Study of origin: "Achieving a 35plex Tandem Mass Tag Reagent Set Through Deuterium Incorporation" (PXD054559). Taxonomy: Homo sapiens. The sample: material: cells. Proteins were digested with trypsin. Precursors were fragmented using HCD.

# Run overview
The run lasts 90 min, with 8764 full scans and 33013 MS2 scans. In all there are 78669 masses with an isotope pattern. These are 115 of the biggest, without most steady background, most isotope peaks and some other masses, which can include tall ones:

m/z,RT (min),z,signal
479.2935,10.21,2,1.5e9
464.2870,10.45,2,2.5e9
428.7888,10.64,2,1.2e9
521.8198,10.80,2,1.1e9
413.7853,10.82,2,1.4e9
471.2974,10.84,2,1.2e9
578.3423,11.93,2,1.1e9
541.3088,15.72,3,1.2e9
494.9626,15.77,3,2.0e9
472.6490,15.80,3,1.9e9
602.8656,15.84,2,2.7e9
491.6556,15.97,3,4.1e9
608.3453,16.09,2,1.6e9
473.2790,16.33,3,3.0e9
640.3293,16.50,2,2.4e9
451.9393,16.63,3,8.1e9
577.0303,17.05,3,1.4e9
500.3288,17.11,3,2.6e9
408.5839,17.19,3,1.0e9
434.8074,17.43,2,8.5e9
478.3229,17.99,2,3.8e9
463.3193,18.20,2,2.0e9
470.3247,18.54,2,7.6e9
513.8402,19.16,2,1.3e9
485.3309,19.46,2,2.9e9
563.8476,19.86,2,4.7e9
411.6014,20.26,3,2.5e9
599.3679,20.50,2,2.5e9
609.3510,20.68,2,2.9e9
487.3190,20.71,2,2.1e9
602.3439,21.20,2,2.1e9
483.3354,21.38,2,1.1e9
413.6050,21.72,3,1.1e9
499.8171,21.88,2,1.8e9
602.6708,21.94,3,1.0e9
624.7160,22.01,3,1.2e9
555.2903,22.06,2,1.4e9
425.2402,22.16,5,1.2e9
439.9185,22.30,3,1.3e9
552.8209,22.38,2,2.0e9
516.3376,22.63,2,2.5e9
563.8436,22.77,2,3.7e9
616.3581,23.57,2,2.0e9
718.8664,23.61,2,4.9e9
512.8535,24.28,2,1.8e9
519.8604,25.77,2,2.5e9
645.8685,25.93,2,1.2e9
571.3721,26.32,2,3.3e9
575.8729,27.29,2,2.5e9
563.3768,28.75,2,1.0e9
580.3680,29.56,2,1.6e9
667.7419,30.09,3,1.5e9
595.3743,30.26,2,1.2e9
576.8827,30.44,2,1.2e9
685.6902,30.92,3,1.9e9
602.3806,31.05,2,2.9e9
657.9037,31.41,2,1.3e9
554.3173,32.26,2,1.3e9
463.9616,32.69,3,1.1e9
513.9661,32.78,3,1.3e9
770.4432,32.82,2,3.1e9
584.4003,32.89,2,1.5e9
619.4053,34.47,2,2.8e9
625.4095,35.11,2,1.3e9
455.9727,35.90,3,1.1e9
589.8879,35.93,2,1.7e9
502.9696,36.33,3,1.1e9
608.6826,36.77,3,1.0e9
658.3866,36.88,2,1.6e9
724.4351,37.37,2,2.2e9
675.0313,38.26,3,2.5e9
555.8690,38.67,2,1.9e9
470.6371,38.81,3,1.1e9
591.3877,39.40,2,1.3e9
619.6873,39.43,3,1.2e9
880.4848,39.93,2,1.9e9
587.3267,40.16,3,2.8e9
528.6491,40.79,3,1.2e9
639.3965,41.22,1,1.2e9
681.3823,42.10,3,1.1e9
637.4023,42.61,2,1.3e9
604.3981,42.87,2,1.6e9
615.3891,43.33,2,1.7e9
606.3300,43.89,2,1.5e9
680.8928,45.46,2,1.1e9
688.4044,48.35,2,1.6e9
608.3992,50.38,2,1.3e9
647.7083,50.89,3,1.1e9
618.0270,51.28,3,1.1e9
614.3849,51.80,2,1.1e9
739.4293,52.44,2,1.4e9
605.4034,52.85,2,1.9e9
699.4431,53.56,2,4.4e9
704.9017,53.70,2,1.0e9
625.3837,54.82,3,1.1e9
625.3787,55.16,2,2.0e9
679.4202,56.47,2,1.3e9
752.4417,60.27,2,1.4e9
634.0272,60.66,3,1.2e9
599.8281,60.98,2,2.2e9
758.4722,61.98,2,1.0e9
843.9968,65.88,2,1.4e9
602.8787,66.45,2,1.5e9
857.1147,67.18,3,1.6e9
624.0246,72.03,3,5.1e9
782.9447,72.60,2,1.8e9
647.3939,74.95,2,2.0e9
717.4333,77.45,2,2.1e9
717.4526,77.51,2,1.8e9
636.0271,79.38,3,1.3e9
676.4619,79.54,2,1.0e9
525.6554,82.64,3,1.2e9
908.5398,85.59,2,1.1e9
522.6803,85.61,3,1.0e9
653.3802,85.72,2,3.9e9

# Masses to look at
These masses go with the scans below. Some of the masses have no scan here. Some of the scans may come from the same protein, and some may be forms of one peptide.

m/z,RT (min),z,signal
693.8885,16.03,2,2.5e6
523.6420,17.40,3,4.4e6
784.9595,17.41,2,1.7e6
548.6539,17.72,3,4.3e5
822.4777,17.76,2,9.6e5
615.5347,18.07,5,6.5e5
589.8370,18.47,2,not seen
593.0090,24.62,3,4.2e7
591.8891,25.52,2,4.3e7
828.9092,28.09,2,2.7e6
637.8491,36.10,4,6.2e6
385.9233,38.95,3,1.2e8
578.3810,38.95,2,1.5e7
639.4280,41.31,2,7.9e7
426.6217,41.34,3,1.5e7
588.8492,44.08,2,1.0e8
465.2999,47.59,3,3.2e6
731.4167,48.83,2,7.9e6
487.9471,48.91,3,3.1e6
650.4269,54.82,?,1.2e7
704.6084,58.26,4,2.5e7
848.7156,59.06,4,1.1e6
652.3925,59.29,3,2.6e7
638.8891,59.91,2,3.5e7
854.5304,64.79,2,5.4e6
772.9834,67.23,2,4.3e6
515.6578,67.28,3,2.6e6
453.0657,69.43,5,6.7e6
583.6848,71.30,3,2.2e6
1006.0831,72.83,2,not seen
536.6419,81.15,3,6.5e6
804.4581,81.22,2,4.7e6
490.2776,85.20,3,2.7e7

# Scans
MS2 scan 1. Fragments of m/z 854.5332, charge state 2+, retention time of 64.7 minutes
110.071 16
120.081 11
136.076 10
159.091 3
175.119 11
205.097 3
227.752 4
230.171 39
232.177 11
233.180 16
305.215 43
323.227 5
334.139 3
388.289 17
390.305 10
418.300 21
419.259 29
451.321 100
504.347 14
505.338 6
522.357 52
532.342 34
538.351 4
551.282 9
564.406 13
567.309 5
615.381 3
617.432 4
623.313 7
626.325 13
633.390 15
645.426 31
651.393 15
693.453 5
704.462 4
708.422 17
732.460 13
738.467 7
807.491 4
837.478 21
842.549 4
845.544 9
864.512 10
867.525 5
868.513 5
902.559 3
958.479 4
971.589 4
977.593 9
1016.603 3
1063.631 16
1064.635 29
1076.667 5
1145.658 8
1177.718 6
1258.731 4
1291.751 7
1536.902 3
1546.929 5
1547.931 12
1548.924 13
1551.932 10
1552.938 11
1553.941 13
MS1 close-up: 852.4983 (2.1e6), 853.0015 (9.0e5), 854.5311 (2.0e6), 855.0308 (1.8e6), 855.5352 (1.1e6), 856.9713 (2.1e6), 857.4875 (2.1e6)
Likeliest peptide: (tmtpro)-NILPVESSLK(tmtpro), probability 99%
Assignments: 451.32: y1; 564.41: y2; 738.47: y4; 1063.63: y7; 419.26: b1; 532.34: b2; 645.43: b3; 504.35: a2; 617.43: a3; 305.22: tag ion

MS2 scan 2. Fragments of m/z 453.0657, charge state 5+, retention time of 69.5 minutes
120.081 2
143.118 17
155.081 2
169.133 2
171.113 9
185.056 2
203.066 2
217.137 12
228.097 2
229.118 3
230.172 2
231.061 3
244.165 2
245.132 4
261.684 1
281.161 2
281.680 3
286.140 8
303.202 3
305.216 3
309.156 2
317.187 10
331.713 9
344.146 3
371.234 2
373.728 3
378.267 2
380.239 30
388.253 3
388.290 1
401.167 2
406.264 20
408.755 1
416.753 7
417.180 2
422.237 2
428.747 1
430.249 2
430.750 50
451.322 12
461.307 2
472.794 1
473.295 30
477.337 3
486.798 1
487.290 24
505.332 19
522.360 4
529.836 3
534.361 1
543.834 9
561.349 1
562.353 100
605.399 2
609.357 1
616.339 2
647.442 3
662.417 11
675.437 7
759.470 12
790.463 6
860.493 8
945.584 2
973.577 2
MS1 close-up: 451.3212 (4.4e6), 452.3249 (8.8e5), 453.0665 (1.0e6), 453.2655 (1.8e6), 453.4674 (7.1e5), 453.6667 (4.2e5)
Likeliest peptide: (tmtpro)-RGDINLLMLGDPGT(-h2o)AK(tmtpro), probability 90%
Assignments: 451.32: y1; 522.36: y2; 261.68: y2^2+; 605.40: y3; 303.20: y3^2+; 662.42: y4; 331.71: y4^2+; 759.47: y5; 380.24: y5^2+; 317.19: b3^2+; 373.73: b4^2+; 860.49: b5; 430.75: b5^2+; 973.58: b6; 487.29: b6^2+; 543.83: b7^2+; 609.36: b8^2+; 505.33: y2-NH3; 371.23: y5-H2O^2+; 428.75: y6-H2O^2+; 616.34: b3-NH3; 422.24: b5-NH3^2+; 945.58: a6; 143.12: LG-CO internal; 155.08: PG internal; 171.11: LG internal; 217.14: LM-CO internal; 229.12: DI internal; 245.13: LM internal; 286.14: GDI internal; 309.16: PGT(-h2o)A internal; 417.18: MLGD internal; 305.22: tag ion

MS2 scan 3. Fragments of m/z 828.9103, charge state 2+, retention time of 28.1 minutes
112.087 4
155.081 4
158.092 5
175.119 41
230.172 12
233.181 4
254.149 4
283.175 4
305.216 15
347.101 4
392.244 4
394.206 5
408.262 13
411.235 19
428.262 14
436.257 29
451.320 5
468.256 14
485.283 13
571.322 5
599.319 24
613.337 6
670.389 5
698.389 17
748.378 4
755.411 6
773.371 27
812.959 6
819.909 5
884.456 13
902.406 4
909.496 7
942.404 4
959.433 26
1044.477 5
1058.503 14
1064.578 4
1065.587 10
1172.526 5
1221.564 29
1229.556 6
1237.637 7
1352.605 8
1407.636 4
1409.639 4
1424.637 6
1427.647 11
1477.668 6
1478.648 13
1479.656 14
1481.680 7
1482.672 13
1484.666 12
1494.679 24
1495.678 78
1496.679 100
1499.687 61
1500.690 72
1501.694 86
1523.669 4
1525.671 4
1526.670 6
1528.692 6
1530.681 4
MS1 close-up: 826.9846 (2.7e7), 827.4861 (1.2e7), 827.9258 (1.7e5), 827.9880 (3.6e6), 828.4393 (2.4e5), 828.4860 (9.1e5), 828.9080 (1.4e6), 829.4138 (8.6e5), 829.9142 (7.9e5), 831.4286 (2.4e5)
Likeliest peptide: (tmtpro)-MYVGEC(cam)QGPGVR, probability 99%
Assignments: 175.12: y1; 428.26: y4; 485.28: y5; 613.34: y6; 773.37: y7; 902.41: y8; 959.43: y9; 1058.50: y10; 1221.56: y11; 436.26: b1; 599.32: b2; 698.39: b3; 755.41: b4; 884.46: b5; 1044.48: b6; 1172.53: b7; 1229.56: b8; 158.09: y1-NH3; 411.24: y4-NH3; 468.26: y5-NH3; 942.40: y9-NH3; 408.26: a1; 571.32: a2; 670.39: a3; 819.91: parent-H2O^2+; 254.15: PGV internal; 347.10: GEC(cam) internal; 112.09: Imm-R-NH3; 305.22: tag ion

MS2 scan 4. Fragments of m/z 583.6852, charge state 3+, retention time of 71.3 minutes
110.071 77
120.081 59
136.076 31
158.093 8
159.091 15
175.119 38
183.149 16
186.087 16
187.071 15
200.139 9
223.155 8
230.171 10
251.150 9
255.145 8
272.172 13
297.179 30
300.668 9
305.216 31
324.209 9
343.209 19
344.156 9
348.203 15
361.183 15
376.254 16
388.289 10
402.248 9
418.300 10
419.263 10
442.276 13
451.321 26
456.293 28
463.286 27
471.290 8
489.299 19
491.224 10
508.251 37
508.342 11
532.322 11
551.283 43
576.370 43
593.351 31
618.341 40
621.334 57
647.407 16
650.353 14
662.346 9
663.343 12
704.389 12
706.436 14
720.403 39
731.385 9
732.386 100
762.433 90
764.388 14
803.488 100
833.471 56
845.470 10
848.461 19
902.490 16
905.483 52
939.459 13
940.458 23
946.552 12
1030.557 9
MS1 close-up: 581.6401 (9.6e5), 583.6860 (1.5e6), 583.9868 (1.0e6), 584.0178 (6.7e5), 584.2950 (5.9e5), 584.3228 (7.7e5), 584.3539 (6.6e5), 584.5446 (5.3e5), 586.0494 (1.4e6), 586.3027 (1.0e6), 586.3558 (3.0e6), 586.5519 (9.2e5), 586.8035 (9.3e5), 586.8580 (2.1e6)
Likeliest peptide: (tmtpro)-ASLADALPLHIAPR, probability 99%
Assignments: 175.12: y1; 272.17: y2; 343.21: y3; 456.29: y4; 593.35: y5; 297.18: y5^2+; 706.44: y6; 803.49: y7; 402.25: y7^2+; 376.25: b1; 463.29: b2; 576.37: b3; 647.41: b4; 762.43: b5; 833.47: b6; 946.55: b7; 158.09: y1-NH3; 255.15: y2-NH3; 187.07: AD internal; 223.16: LH-CO internal; 251.15: LH internal; 348.20: PLH internal; 532.32: PLHIA internal; 110.07: Imm-H; 305.22: tag ion

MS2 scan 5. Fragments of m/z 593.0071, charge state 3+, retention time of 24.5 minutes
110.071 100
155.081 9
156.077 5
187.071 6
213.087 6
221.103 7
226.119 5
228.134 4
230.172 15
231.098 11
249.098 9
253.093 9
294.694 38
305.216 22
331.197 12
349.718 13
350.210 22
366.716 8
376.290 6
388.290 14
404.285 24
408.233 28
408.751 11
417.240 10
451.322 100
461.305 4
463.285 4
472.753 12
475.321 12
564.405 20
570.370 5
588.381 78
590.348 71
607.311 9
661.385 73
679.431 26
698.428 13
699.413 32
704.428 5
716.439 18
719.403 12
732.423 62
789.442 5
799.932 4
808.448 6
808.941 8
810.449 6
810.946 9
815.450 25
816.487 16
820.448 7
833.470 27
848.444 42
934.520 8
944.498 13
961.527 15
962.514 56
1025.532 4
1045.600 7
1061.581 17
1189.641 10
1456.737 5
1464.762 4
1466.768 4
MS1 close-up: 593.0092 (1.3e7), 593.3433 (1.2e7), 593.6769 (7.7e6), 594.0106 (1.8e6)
Likeliest peptide: (tmtpro)-VADAATEVQHK(tmtpro), probability 99%
Assignments: 451.32: y1; 588.38: y2; 294.69: y2^2+; 716.44: y3; 1045.60: y6; 404.29: b1; 475.32: b2; 590.35: b3; 661.39: b4; 732.42: b5; 833.47: b6; 962.51: b7; 1061.58: b8; 1189.64: b9; 570.37: y2-H2O; 698.43: y3-H2O; 699.41: y3-NH3; 350.21: y3-NH3^2+; 944.50: b7-H2O; 376.29: a1; 704.43: a5; 934.52: a7; 187.07: AD internal; 213.09: TE-H2O internal; 228.13: VQ internal; 231.10: TE internal; 110.07: Imm-H; 305.22: tag ion

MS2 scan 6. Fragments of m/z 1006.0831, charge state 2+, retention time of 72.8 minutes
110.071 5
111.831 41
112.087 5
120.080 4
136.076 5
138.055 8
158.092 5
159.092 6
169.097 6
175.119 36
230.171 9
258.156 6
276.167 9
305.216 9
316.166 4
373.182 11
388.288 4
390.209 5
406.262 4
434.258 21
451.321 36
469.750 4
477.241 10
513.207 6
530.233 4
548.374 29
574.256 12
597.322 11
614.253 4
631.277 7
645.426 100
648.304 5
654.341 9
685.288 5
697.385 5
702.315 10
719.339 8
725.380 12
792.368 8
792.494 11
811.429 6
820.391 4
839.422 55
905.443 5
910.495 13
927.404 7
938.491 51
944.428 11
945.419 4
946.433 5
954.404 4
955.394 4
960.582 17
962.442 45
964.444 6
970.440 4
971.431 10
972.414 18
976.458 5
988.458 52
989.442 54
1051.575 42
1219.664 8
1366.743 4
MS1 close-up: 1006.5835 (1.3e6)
Likeliest peptide: (tmtpro)-EYGANVLPAFPPK(tmtpro), probability 99%
Assignments: 451.32: y1; 548.37: y2; 645.43: y3; 792.49: y4; 960.58: y6; 434.26: b1; 597.32: b2; 654.34: b3; 725.38: b4; 839.42: b5; 938.49: b6; 1051.58: b7; 1219.66: b9; 1366.74: b10; 406.26: a1; 697.39: a4; 811.43: a5; 910.50: a6; 169.10: PA internal; 316.17: PAF internal; 120.08: Imm-F; 136.08: Imm-Y; 305.22: tag ion

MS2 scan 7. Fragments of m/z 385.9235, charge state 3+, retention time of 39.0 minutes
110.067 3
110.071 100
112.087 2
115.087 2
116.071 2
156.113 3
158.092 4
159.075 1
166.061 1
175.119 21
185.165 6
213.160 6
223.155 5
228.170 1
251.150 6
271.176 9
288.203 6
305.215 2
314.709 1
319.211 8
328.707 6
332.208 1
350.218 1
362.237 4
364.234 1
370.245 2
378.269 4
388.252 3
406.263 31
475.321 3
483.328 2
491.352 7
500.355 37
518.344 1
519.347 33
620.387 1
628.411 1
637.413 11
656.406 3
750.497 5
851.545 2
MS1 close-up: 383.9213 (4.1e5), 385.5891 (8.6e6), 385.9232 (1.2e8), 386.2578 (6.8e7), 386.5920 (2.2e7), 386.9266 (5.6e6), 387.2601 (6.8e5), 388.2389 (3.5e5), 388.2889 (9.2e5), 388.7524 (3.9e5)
Likeliest peptide: (tmtpro)-TLHLVLR, probability 98%
Assignments: 175.12: y1; 288.20: y2; 500.36: y4; 637.41: y5; 319.21: y5^2+; 750.50: y6; 406.26: b1; 519.35: b2; 656.41: b3; 328.71: b3^2+; 158.09: y1-NH3; 271.18: y2-NH3; 370.25: y3-NH3; 483.33: y4-NH3; 620.39: y5-NH3; 378.27: a1; 491.35: a2; 628.41: a3; 185.17: LV-CO internal; 213.16: LV internal; 223.16: LH-CO internal; 251.15: LH internal; 350.22: HLV internal; 364.23: LHL internal; 110.07: Imm-H; 112.09: Imm-R-NH3; 305.22: tag ion

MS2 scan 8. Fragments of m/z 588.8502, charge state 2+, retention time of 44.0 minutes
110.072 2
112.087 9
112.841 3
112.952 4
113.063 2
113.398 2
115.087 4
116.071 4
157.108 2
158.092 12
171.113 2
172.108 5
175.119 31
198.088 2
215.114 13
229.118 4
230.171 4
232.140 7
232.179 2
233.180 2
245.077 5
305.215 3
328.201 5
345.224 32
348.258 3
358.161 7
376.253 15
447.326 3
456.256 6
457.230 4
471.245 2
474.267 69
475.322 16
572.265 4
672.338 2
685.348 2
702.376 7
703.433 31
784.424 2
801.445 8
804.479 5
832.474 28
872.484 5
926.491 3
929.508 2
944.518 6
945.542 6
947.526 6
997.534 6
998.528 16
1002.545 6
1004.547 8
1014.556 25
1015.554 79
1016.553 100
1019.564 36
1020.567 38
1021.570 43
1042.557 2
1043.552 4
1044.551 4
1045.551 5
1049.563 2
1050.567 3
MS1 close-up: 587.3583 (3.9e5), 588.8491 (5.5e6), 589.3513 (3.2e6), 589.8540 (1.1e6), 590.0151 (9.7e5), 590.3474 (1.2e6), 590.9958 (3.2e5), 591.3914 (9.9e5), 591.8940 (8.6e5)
Likeliest peptide: (tmtpro)-AVLDELGR, probability 99%
Assignments: 175.12: y1; 232.14: y2; 345.22: y3; 474.27: y4; 702.38: y6; 801.45: y7; 376.25: b1; 475.32: b2; 703.43: b4; 832.47: b5; 157.11: y1-H2O; 158.09: y1-NH3; 215.11: y2-NH3; 328.20: y3-NH3; 456.26: y4-H2O; 572.27: y5-NH3; 685.35: y6-NH3; 784.42: y7-NH3; 348.26: a1; 447.33: a2; 804.48: a5; 358.16: LDE internal; 457.23: VLDE internal; 471.25: LDEL internal; 112.09: Imm-R-NH3; 305.22: tag ion

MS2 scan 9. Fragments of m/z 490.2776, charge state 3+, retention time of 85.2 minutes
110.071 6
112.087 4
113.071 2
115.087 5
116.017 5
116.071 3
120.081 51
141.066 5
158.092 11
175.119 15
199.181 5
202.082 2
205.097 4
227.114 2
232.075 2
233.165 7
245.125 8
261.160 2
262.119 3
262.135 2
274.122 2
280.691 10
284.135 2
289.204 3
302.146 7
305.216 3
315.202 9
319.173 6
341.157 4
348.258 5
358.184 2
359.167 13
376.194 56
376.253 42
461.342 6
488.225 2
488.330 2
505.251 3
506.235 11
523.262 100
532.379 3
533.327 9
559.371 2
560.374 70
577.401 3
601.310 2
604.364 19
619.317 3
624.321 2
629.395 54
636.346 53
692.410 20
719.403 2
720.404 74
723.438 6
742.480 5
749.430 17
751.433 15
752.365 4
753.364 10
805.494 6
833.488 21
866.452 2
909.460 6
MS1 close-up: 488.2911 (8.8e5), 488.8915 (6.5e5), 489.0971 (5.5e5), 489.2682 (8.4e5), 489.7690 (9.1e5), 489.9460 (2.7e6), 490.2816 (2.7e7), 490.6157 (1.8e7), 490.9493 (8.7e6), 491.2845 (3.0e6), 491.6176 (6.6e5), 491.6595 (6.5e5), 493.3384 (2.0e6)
Likeliest peptide: (tmtpro)-AIAC(cam)LLFGGSR, probability 90%
Assignments: 175.12: y1; 319.17: y3; 376.19: y4; 523.26: y5; 262.14: y5^2+; 636.35: y6; 749.43: y7; 909.46: y8; 376.25: b1; 560.37: b3; 720.40: b4; 833.49: b5; 158.09: y1-NH3; 245.13: y2-NH3; 302.15: y3-NH3; 358.18: y4-H2O; 359.17: y4-NH3; 505.25: y5-H2O; 506.24: y5-NH3; 619.32: y6-NH3; 348.26: a1; 461.34: a2; 532.38: a3; 692.41: a4; 805.49: a5; 202.08: GGS internal; 205.10: FG internal; 232.08: AC(cam) internal; 233.17: LF-CO internal; 261.16: LF internal; 262.12: FGG internal; 274.12: C(cam)L internal; 112.09: Imm-R-NH3; 120.08: Imm-F; 305.22: tag ion

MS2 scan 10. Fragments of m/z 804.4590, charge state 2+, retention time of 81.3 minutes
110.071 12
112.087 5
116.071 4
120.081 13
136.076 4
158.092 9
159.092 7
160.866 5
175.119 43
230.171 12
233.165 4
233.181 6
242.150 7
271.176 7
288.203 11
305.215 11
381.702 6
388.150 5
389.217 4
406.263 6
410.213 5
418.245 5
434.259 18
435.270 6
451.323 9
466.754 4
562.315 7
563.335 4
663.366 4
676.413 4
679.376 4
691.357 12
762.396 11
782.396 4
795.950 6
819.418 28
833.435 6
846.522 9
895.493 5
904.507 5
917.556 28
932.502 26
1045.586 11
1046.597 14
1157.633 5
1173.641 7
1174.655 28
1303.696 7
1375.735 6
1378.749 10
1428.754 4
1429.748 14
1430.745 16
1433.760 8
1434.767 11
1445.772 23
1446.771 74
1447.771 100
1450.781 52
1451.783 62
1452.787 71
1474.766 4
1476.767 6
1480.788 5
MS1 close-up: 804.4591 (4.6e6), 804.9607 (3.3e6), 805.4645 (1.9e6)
Likeliest peptide: (tmtpro)-EQEAGLLQFLR, probability 99%
Assignments: 175.12: y1; 288.20: y2; 435.27: y3; 563.34: y4; 676.41: y5; 846.52: y7; 917.56: y8; 1046.60: y9; 1174.66: y10; 434.26: b1; 562.32: b2; 691.36: b3; 762.40: b4; 819.42: b5; 932.50: b6; 1045.59: b7; 1173.64: b8; 158.09: y1-NH3; 271.18: y2-NH3; 418.25: y3-NH3; 1157.63: y10-NH3; 1303.70: b9-NH3; 406.26: a1; 663.37: a3; 904.51: a6; 795.95: parent-NH3^2+; 242.15: AGL internal; 389.22: LQF internal; 112.09: Imm-R-NH3; 120.08: Imm-F; 305.22: tag ion

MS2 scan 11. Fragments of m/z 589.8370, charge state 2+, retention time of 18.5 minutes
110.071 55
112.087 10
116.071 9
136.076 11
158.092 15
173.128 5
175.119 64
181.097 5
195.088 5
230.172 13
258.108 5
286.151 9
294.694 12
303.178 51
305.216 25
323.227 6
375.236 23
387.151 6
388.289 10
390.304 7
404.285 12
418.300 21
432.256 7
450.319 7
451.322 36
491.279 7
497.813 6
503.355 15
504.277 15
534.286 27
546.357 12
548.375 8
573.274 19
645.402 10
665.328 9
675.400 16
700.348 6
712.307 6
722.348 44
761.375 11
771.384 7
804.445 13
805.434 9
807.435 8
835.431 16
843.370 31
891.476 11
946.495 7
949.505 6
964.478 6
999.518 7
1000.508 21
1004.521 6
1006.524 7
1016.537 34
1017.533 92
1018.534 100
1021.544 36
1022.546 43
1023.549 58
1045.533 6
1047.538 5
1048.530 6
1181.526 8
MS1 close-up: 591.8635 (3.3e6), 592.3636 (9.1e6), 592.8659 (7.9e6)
Likeliest peptide: (tmtpro)-IQEESLR, probability 80%; else (tmtpro)-LQEESLR, probability 15%
Assignments for the leading candidate: 175.12: y1; 375.24: y3; 504.28: y4; 761.38: y6; 418.30: b1; 546.36: b2; 675.40: b3; 804.45: b4; 891.48: b5; 158.09: y1-NH3; 390.30: a1; 112.09: Imm-R-NH3; 305.22: tag ion

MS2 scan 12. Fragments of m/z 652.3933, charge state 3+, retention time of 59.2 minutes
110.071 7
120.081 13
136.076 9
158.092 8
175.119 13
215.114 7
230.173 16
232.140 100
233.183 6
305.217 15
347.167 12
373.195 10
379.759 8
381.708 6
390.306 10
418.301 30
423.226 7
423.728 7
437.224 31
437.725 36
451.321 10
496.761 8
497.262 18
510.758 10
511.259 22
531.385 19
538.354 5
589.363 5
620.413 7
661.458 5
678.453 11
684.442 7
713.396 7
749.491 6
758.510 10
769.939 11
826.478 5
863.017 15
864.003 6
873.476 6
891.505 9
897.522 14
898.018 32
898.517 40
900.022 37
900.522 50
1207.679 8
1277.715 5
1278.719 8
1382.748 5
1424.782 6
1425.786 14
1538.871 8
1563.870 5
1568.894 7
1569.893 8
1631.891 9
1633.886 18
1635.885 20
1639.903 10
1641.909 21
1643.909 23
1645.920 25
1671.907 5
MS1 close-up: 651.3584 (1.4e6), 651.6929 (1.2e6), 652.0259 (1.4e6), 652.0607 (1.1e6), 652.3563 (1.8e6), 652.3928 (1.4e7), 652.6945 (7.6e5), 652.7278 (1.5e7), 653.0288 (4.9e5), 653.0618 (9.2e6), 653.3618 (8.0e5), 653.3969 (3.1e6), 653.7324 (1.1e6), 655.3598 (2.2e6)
Likeliest peptide: (tmtpro)-LIFAGK(tmtpro)QLEDGR, probability 99%
Assignments: 175.12: y1; 232.14: y2; 347.17: y3; 1277.72: y9; 1424.78: y10; 418.30: b1; 531.39: b2; 678.45: b3; 749.49: b4; 158.09: y1-NH3; 215.11: y2-NH3; 390.31: a1; 120.08: Imm-F; 305.22: tag ion; 1278.72: y9 isotope

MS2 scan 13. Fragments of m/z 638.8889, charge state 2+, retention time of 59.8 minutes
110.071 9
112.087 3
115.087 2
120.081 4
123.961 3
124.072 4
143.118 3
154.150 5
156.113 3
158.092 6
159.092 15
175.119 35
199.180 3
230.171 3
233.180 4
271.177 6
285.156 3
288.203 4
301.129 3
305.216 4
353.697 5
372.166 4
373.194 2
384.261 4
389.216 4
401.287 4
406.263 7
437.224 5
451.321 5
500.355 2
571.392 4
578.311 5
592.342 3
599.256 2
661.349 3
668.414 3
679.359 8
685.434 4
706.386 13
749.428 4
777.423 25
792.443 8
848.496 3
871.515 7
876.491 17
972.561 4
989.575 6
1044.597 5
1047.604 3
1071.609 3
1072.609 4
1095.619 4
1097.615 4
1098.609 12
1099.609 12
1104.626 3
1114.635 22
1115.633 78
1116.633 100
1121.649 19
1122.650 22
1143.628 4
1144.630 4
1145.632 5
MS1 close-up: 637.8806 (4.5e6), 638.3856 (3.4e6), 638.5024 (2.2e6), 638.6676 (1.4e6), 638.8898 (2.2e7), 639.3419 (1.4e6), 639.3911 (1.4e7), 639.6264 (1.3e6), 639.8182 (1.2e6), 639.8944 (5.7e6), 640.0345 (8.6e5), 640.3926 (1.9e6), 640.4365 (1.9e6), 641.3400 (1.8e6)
Likeliest peptide: (tmtpro)-TWNAVLLR, probability 99%
Assignments: 175.12: y1; 288.20: y2; 401.29: y3; 500.36: y4; 571.39: y5; 685.43: y6; 871.52: y7; 406.26: b1; 592.34: b2; 706.39: b3; 777.42: b4; 876.49: b5; 989.58: b6; 158.09: y1-NH3; 271.18: y2-NH3; 384.26: y3-NH3; 668.41: y6-NH3; 749.43: a4; 848.50: a5; 285.16: NAV internal; 372.17: WNA internal; 112.09: Imm-R-NH3; 159.09: Imm-W; 305.22: tag ion

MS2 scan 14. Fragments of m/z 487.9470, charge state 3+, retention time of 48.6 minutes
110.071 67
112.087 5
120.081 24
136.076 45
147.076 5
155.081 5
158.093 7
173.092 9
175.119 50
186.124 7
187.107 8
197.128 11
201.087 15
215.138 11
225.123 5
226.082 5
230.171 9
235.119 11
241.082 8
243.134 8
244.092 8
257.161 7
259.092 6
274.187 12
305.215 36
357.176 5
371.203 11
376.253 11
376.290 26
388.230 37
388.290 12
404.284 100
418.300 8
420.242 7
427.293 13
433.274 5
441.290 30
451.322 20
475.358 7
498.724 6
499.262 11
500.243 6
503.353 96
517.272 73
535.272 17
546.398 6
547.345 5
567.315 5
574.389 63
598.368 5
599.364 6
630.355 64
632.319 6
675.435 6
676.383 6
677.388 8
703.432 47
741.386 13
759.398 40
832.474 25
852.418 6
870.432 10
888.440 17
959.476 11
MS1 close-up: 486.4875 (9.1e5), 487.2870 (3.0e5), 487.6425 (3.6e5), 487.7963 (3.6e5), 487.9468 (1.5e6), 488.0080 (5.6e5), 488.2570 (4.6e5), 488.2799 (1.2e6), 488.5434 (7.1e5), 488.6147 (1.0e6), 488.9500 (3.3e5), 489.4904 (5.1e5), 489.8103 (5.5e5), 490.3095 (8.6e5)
Likeliest peptide: (tmtpro)-VVAEELENVR, probability 99%
Assignments: 175.12: y1; 274.19: y2; 388.23: y3; 517.27: y4; 630.36: y5; 759.40: y6; 888.44: y7; 959.48: y8; 404.28: b1; 503.35: b2; 574.39: b3; 703.43: b4; 832.47: b5; 158.09: y1-NH3; 257.16: y2-NH3; 371.20: y3-NH3; 499.26: y4-H2O; 500.24: y4-NH3; 741.39: y6-H2O; 870.43: y7-H2O; 376.29: a1; 475.36: a2; 546.40: a3; 675.44: a4; 173.09: AE-CO internal; 201.09: AE internal; 215.14: EL-CO internal; 225.12: EL-H2O internal; 226.08: EN-H2O internal; 241.08: EE-H2O internal; 243.13: EL internal; 244.09: EN internal; 259.09: EE internal; 357.18: LEN internal; 112.09: Imm-R-NH3; 305.22: tag ion

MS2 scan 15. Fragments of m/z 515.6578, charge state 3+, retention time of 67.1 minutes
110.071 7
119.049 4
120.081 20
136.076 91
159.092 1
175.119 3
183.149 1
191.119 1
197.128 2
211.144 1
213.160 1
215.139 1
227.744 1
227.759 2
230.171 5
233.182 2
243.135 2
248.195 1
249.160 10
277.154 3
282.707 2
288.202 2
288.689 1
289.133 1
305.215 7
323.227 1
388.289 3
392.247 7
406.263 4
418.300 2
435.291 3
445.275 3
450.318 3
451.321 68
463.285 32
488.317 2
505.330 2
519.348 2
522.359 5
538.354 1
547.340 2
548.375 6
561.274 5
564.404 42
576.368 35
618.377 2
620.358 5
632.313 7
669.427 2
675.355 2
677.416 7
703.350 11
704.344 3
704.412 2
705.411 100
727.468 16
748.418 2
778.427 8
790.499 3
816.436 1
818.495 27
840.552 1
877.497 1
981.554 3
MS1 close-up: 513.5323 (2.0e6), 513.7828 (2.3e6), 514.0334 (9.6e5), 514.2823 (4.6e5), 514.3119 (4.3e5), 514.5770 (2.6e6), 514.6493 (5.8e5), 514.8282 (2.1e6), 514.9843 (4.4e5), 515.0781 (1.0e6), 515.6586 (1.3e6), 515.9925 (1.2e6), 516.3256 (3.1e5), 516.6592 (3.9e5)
Likeliest peptide: (tmtpro)-SAIEIYLK(tmtpro), probability 99%
Assignments: 451.32: y1; 564.40: y2; 282.71: y2^2+; 727.47: y3; 840.55: y4; 392.25: b1; 463.29: b2; 576.37: b3; 705.41: b4; 818.50: b5; 981.55: b6; 445.28: b2-H2O; 435.29: a2; 548.38: a3; 677.42: a4; 790.50: a5; 215.14: IE-CO internal; 243.14: IE internal; 249.16: IY-CO internal; 277.15: IY internal; 136.08: Imm-Y; 305.22: tag ion

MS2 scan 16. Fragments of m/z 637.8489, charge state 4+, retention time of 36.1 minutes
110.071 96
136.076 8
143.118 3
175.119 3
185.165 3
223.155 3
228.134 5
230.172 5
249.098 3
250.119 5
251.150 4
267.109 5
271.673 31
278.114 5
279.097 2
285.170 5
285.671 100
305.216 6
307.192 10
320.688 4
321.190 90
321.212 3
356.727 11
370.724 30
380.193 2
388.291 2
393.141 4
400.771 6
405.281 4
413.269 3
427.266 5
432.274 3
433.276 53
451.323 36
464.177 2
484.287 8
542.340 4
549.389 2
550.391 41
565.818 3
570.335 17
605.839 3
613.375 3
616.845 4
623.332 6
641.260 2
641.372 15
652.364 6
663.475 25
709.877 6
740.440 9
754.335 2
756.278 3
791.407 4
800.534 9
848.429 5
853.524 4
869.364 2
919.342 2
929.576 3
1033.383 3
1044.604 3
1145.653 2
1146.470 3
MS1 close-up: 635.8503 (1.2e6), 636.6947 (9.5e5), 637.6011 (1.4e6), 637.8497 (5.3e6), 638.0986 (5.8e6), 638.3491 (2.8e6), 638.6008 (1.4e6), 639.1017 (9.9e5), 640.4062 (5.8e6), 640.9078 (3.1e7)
Likeliest peptide: (tmtpro)-QHAVINYDASTDEHLVK(tmtpro), probability 99%
Assignments: 451.32: y1; 550.39: y2; 663.48: y3; 800.53: y4; 400.77: y4^2+; 929.58: y5; 1044.60: y6; 1145.65: y7; 616.85: y8^2+; 652.36: y9^2+; 709.88: y10^2+; 791.41: y11^2+; 848.43: y12^2+; 433.28: b1; 570.34: b2; 285.67: b2^2+; 641.37: b3; 321.19: b3^2+; 740.44: b4; 370.72: b4^2+; 853.52: b5; 427.27: b5^2+; 484.29: b6^2+; 565.82: b7^2+; 623.33: b8^2+; 405.28: a1; 542.34: a2; 613.38: a3; 223.16: HL-CO internal; 228.13: IN internal; 249.10: EH-H2O internal; 250.12: NY-CO internal; 251.15: HL internal; 267.11: EH internal; 278.11: NY internal; 279.10: YD internal; 380.19: EHL internal; 393.14: NYD internal; 464.18: NYDA internal; 110.07: Imm-H; 136.08: Imm-Y; 305.22: tag ion

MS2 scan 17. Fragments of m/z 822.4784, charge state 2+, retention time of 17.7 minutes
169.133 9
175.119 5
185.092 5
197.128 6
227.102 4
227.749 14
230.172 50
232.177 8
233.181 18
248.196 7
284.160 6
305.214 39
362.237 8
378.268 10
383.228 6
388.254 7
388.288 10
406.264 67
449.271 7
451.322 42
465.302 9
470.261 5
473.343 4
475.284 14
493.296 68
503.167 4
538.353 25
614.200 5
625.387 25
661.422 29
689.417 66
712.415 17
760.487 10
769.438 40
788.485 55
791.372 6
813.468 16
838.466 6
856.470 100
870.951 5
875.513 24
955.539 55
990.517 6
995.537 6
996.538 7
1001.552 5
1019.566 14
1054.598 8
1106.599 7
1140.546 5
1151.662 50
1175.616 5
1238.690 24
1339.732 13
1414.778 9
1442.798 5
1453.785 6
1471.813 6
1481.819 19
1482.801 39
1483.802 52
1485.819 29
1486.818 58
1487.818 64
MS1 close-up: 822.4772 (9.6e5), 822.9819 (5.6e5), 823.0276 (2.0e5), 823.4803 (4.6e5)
Likeliest peptide: (tmtpro)-TSPVVSGSSSK(tmtpro), probability 99%
Assignments: 451.32: y1; 538.35: y2; 625.39: y3; 712.42: y4; 769.44: y5; 856.47: y6; 955.54: y7; 1054.60: y8; 1151.66: y9; 1238.69: y10; 406.26: b1; 493.30: b2; 689.42: b4; 788.49: b5; 875.51: b6; 1019.57: b8; 1106.60: b9; 838.47: y6-H2O; 475.28: b2-H2O; 1001.55: b8-H2O; 1175.62: b10-H2O; 378.27: a1; 465.30: a2; 661.42: a4; 760.49: a5; 813.47: parent-H2O^2+; 169.13: PV-CO internal; 185.09: SP internal; 197.13: PV internal; 284.16: SPV internal; 383.23: SPVV internal; 305.21: tag ion

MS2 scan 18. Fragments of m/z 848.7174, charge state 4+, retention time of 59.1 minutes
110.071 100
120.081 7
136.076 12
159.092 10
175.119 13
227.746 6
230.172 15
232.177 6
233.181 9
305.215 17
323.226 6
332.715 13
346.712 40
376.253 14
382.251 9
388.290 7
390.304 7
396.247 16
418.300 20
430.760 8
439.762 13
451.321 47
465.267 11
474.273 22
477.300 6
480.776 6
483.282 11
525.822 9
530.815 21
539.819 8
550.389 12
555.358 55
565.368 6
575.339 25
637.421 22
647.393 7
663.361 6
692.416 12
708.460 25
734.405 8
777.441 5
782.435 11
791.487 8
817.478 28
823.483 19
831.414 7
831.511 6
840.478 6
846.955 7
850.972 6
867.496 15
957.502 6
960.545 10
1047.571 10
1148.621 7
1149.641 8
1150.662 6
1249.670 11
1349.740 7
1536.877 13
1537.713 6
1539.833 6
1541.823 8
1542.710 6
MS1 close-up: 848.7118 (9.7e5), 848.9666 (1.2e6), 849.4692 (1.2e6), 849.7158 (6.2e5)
Likeliest peptide: (tmtpro)-LHHVSSLAWLDEHTLVTTSHDASVK(tmtpro), probability 99%
Assignments: 451.32: y1; 550.39: y2; 637.42: y3; 708.46: y4; 823.48: y5; 960.55: y6; 480.78: y6^2+; 1047.57: y7; 1148.62: y8; 1249.67: y9; 418.30: b1; 555.36: b2; 692.42: b3; 346.71: b3^2+; 791.49: b4; 396.25: b4^2+; 439.76: b5^2+; 483.28: b6^2+; 539.82: b7^2+; 575.34: b8^2+; 782.44: b11^2+; 846.96: b12^2+; 430.76: b5-H2O^2+; 474.27: b6-H2O^2+; 530.82: b7-H2O^2+; 390.30: a1; 110.07: Imm-H; 159.09: Imm-W; 305.22: tag ion

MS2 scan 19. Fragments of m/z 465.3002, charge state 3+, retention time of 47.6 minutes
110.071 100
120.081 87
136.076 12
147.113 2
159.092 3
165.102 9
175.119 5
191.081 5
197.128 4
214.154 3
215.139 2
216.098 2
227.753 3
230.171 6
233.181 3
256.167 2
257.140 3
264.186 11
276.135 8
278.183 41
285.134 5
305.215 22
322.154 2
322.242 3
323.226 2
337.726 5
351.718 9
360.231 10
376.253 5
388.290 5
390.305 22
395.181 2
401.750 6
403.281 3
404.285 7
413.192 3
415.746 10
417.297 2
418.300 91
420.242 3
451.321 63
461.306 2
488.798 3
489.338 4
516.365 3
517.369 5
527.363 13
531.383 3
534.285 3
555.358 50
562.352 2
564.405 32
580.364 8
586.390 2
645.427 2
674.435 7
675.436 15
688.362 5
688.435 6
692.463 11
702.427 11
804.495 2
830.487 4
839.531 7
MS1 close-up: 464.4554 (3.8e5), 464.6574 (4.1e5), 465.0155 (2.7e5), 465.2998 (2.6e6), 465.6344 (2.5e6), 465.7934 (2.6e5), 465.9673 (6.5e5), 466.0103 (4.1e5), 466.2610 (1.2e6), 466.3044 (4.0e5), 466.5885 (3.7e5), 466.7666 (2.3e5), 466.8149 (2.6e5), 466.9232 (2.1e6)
Likeliest peptide: (tmtpro)-IHFAGLK(tmtpro), probability 90%
Assignments: 451.32: y1; 564.41: y2; 692.46: y4; 839.53: y5; 488.80: y6^2+; 418.30: b1; 555.36: b2; 278.18: b2^2+; 702.43: b3; 351.72: b3^2+; 830.49: b5; 415.75: b5^2+; 675.44: y4-NH3; 390.31: a1; 527.36: a2; 674.44: a3; 257.14: HF-CO internal; 276.14: FAG internal; 285.13: HF internal; 413.19: HFAG internal; 110.07: Imm-H; 120.08: Imm-F; 305.22: tag ion

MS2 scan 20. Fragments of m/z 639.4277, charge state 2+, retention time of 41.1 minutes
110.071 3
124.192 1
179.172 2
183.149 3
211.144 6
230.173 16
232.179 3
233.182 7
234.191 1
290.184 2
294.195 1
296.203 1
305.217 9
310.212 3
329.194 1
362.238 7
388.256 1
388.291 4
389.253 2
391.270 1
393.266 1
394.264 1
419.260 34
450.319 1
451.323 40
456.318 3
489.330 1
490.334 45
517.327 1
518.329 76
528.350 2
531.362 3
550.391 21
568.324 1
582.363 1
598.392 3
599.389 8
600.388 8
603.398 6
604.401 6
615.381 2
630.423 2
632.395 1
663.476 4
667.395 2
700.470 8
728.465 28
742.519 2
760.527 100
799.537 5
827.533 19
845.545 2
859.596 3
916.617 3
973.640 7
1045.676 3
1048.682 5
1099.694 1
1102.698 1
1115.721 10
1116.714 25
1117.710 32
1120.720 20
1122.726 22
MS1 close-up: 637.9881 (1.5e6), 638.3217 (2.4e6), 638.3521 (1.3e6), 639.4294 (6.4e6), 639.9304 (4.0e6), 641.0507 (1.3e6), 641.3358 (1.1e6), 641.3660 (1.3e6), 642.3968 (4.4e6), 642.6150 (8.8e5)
Likeliest peptide: (tmtpro)-GGVPLVK(tmtpro), probability 99%
Assignments: 451.32: y1; 550.39: y2; 663.48: y3; 760.53: y4; 859.60: y5; 916.62: y6; 362.24: b1; 419.26: b2; 518.33: b3; 615.38: b4; 728.47: b5; 827.53: b6; 742.52: y4-H2O; 490.33: a3; 700.47: a5; 799.54: a6; 630.42: parent-H2O^2+; 183.15: PL-CO internal; 211.14: PL internal; 310.21: VPL internal; 305.22: tag ion

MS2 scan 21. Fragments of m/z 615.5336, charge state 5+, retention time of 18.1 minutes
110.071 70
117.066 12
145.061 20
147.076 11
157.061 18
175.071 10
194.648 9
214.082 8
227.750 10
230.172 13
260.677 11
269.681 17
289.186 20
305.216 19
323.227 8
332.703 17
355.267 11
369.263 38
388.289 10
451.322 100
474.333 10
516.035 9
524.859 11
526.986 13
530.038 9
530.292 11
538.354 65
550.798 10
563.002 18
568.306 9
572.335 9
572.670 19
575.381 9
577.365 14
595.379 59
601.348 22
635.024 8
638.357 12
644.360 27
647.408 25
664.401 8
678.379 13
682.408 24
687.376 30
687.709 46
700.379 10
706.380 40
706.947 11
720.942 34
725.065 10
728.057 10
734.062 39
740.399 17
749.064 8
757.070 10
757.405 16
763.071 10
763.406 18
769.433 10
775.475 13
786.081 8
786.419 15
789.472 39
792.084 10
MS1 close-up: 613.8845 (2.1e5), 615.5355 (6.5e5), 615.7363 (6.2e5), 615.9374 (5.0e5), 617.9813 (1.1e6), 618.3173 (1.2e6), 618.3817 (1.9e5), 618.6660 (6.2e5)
Likeliest peptide: (tmtpro)-K(tmtpro)PLTTSGFHHSEEGTSSSGSK(tmtpro), probability 99%
Assignments: 451.32: y1; 538.35: y2; 269.68: y2^2+; 595.38: y3; 682.41: y4; 369.26: b1^2+; 474.33: b3^2+; 524.86: b4^2+; 575.38: b5^2+; 647.41: b7^2+; 720.94: b8^2+; 789.47: b9^2+; 572.34: b10^3+; 601.35: b11^3+; 644.36: b12^3+; 687.38: b13^3+; 706.38: b14^3+; 260.68: y2-H2O^2+; 577.37: y3-H2O; 289.19: y3-H2O^2+; 664.40: y4-H2O; 332.70: y4-H2O^2+; 117.07: SG-CO internal; 145.06: SG internal; 147.08: SS-CO internal; 157.06: SS-H2O internal; 175.07: SS internal; 110.07: Imm-H; 305.22: tag ion; 687.71: b13^3+ isotope

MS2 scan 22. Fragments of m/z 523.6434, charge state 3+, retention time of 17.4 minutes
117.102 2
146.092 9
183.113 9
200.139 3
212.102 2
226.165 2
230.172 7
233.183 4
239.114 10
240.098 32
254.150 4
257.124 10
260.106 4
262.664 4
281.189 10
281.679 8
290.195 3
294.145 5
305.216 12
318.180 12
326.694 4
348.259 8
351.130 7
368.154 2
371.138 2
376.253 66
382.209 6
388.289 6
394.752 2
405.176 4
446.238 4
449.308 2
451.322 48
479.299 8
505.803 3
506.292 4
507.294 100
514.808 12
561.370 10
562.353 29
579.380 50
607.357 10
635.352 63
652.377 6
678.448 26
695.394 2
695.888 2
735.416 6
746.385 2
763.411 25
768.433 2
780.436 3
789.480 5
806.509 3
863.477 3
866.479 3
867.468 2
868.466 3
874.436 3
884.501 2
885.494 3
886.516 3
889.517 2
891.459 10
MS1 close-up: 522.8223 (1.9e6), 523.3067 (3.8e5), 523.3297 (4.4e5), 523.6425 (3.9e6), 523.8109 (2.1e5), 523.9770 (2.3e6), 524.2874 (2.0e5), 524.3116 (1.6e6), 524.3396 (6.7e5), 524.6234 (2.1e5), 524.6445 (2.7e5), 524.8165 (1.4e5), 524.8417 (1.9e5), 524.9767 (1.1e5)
Likeliest peptide: (tmtpro)-AMQQQVQK(tmtpro), probability 99%
Assignments: 451.32: y1; 226.17: y1^2+; 579.38: y2; 290.20: y2^2+; 678.45: y3; 806.51: y4; 376.25: b1; 507.29: b2; 635.35: b3; 763.41: b4; 561.37: y2-H2O; 562.35: y2-NH3; 281.68: y2-NH3^2+; 789.48: y4-NH3; 746.39: b4-NH3; 874.44: b5-NH3; 348.26: a1; 479.30: a2; 607.36: a3; 735.42: a4; 257.12: QQ internal; 260.11: MQ internal; 305.22: tag ion

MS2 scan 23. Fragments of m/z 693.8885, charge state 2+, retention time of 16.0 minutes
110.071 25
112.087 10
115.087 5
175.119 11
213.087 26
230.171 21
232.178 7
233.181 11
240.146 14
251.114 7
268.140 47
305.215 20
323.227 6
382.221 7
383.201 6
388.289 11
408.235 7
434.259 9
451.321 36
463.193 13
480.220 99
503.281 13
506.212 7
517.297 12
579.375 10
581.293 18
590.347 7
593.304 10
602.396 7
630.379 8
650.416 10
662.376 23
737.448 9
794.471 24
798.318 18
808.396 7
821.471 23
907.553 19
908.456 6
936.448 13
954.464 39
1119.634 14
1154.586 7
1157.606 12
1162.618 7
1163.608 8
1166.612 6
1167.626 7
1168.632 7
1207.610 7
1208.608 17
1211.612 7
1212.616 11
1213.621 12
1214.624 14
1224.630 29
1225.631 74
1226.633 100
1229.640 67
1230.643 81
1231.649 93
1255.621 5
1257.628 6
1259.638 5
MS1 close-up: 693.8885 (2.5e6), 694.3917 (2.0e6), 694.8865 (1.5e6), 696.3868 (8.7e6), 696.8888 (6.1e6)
Likeliest peptide: (tmtpro)-C(cam)QGSAQK(tmtpro), probability 90%
Assignments: 451.32: y1; 579.38: y2; 650.42: y3; 737.45: y4; 794.47: y5; 593.30: b2; 808.40: b5; 936.45: b6; 908.46: a6; 305.22: tag ion

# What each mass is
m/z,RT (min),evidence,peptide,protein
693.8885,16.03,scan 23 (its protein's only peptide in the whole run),(tmtpro)-C(cam)QGSAQK(tmtpro),TRIM38 (rests on one peptide)
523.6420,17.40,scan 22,(tmtpro)-AMQQQVQK(tmtpro),HSPBP1
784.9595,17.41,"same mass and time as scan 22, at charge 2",(tmtpro)-AMQQQVQK(tmtpro),HSPBP1
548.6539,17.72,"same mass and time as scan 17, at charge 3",(tmtpro)-TSPVVSGSSSK(tmtpro),CEP170
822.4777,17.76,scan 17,(tmtpro)-TSPVVSGSSSK(tmtpro),CEP170
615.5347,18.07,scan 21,(tmtpro)-K(tmtpro)PLTTSGFHHSEEGTSSSGSK(tmtpro),CEP170
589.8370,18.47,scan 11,(tmtpro)-IQEESLR (I or L uncertain),EIF3C (or a close relative)
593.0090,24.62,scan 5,(tmtpro)-VADAATEVQHK(tmtpro),CEP170
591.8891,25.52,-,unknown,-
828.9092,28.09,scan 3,(tmtpro)-MYVGEC(cam)QGPGVR,RAB3GAP1
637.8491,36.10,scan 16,(tmtpro)-QHAVINYDASTDEHLVK(tmtpro),CEP170
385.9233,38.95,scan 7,(tmtpro)-TLHLVLR,RPS27A (or a close relative)
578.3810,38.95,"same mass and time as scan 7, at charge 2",(tmtpro)-TLHLVLR,RPS27A (or a close relative)
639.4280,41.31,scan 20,(tmtpro)-GGVPLVK(tmtpro),EIF3C (or a close relative)
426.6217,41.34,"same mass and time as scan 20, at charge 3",(tmtpro)-GGVPLVK(tmtpro),EIF3C (or a close relative)
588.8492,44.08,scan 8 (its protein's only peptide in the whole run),(tmtpro)-AVLDELGR,YBEY (rests on one peptide)
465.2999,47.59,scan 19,(tmtpro)-IHFAGLK(tmtpro),GALE
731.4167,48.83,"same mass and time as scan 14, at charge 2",(tmtpro)-VVAEELENVR,FBXO22
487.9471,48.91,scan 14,(tmtpro)-VVAEELENVR,FBXO22
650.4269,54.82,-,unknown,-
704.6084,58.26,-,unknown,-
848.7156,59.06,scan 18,(tmtpro)-LHHVSSLAWLDEHTLVTTSHDASVK(tmtpro),WDR1
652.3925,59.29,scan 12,(tmtpro)-LIFAGK(tmtpro)QLEDGR,RPS27A (or a close relative)
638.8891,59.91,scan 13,(tmtpro)-TWNAVLLR,GALE
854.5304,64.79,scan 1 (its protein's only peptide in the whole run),(tmtpro)-NILPVESSLK(tmtpro),MRTFA (rests on one peptide)
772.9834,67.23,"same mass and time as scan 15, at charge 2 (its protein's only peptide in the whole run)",(tmtpro)-SAIEIYLK(tmtpro),NAA16 (rests on one peptide)
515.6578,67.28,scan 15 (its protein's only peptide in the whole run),(tmtpro)-SAIEIYLK(tmtpro),NAA16 (rests on one peptide)
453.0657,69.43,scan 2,(tmtpro)-RGDINLLMLGDPGT(-h2o)AK(tmtpro),MCM5
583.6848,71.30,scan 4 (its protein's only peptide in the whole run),(tmtpro)-ASLADALPLHIAPR,ZNRF1 (rests on one peptide)
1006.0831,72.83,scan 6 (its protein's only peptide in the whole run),(tmtpro)-EYGANVLPAFPPK(tmtpro),SNX17 (rests on one peptide)
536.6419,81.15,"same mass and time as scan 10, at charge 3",(tmtpro)-EQEAGLLQFLR,HSPBP1
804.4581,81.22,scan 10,(tmtpro)-EQEAGLLQFLR,HSPBP1
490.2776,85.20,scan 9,(tmtpro)-AIAC(cam)LLFGGSR,MCM5

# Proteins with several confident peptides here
- Scans 2 and 9: 2 peptides of DNA replication licensing factor MCM5 (MCM5, P33992). These scans cover residues 352-362 and 372-387 of its 734 residues.
- Scans 5, 16, 17 and 21: 4 peptides of Centrosomal protein of 170 kDa (CEP170, Q5SW79). These scans cover residues 42-58, 143-153, 561-581 and 1078-1088 of its 1584 residues.
- Scans 7 and 12: 2 peptides of Ubiquitin-ribosomal protein eS31 fusion protein (RPS27A, P62979). These scans cover residues 43-54 and 66-72 of its 156 residues. Each could also come from a close relative.
- Scans 10 and 22: 2 peptides of Hsp70-binding protein 1 (HSPBP1, Q9NZL4). These scans cover residues 218-228 and 238-245 of its 359 residues.
- Scans 11 and 20: 2 peptides of Eukaryotic translation initiation factor 3 subunit C (EIF3C, Q99613). These scans cover residues 306-312 and 783-789 of its 913 residues. Each could also come from a close relative.
- Scans 13 and 19: 2 peptides of UDP-glucose 4-epimerase (GALE, Q14376). These scans cover residues 86-92 and 177-184 of its 348 residues.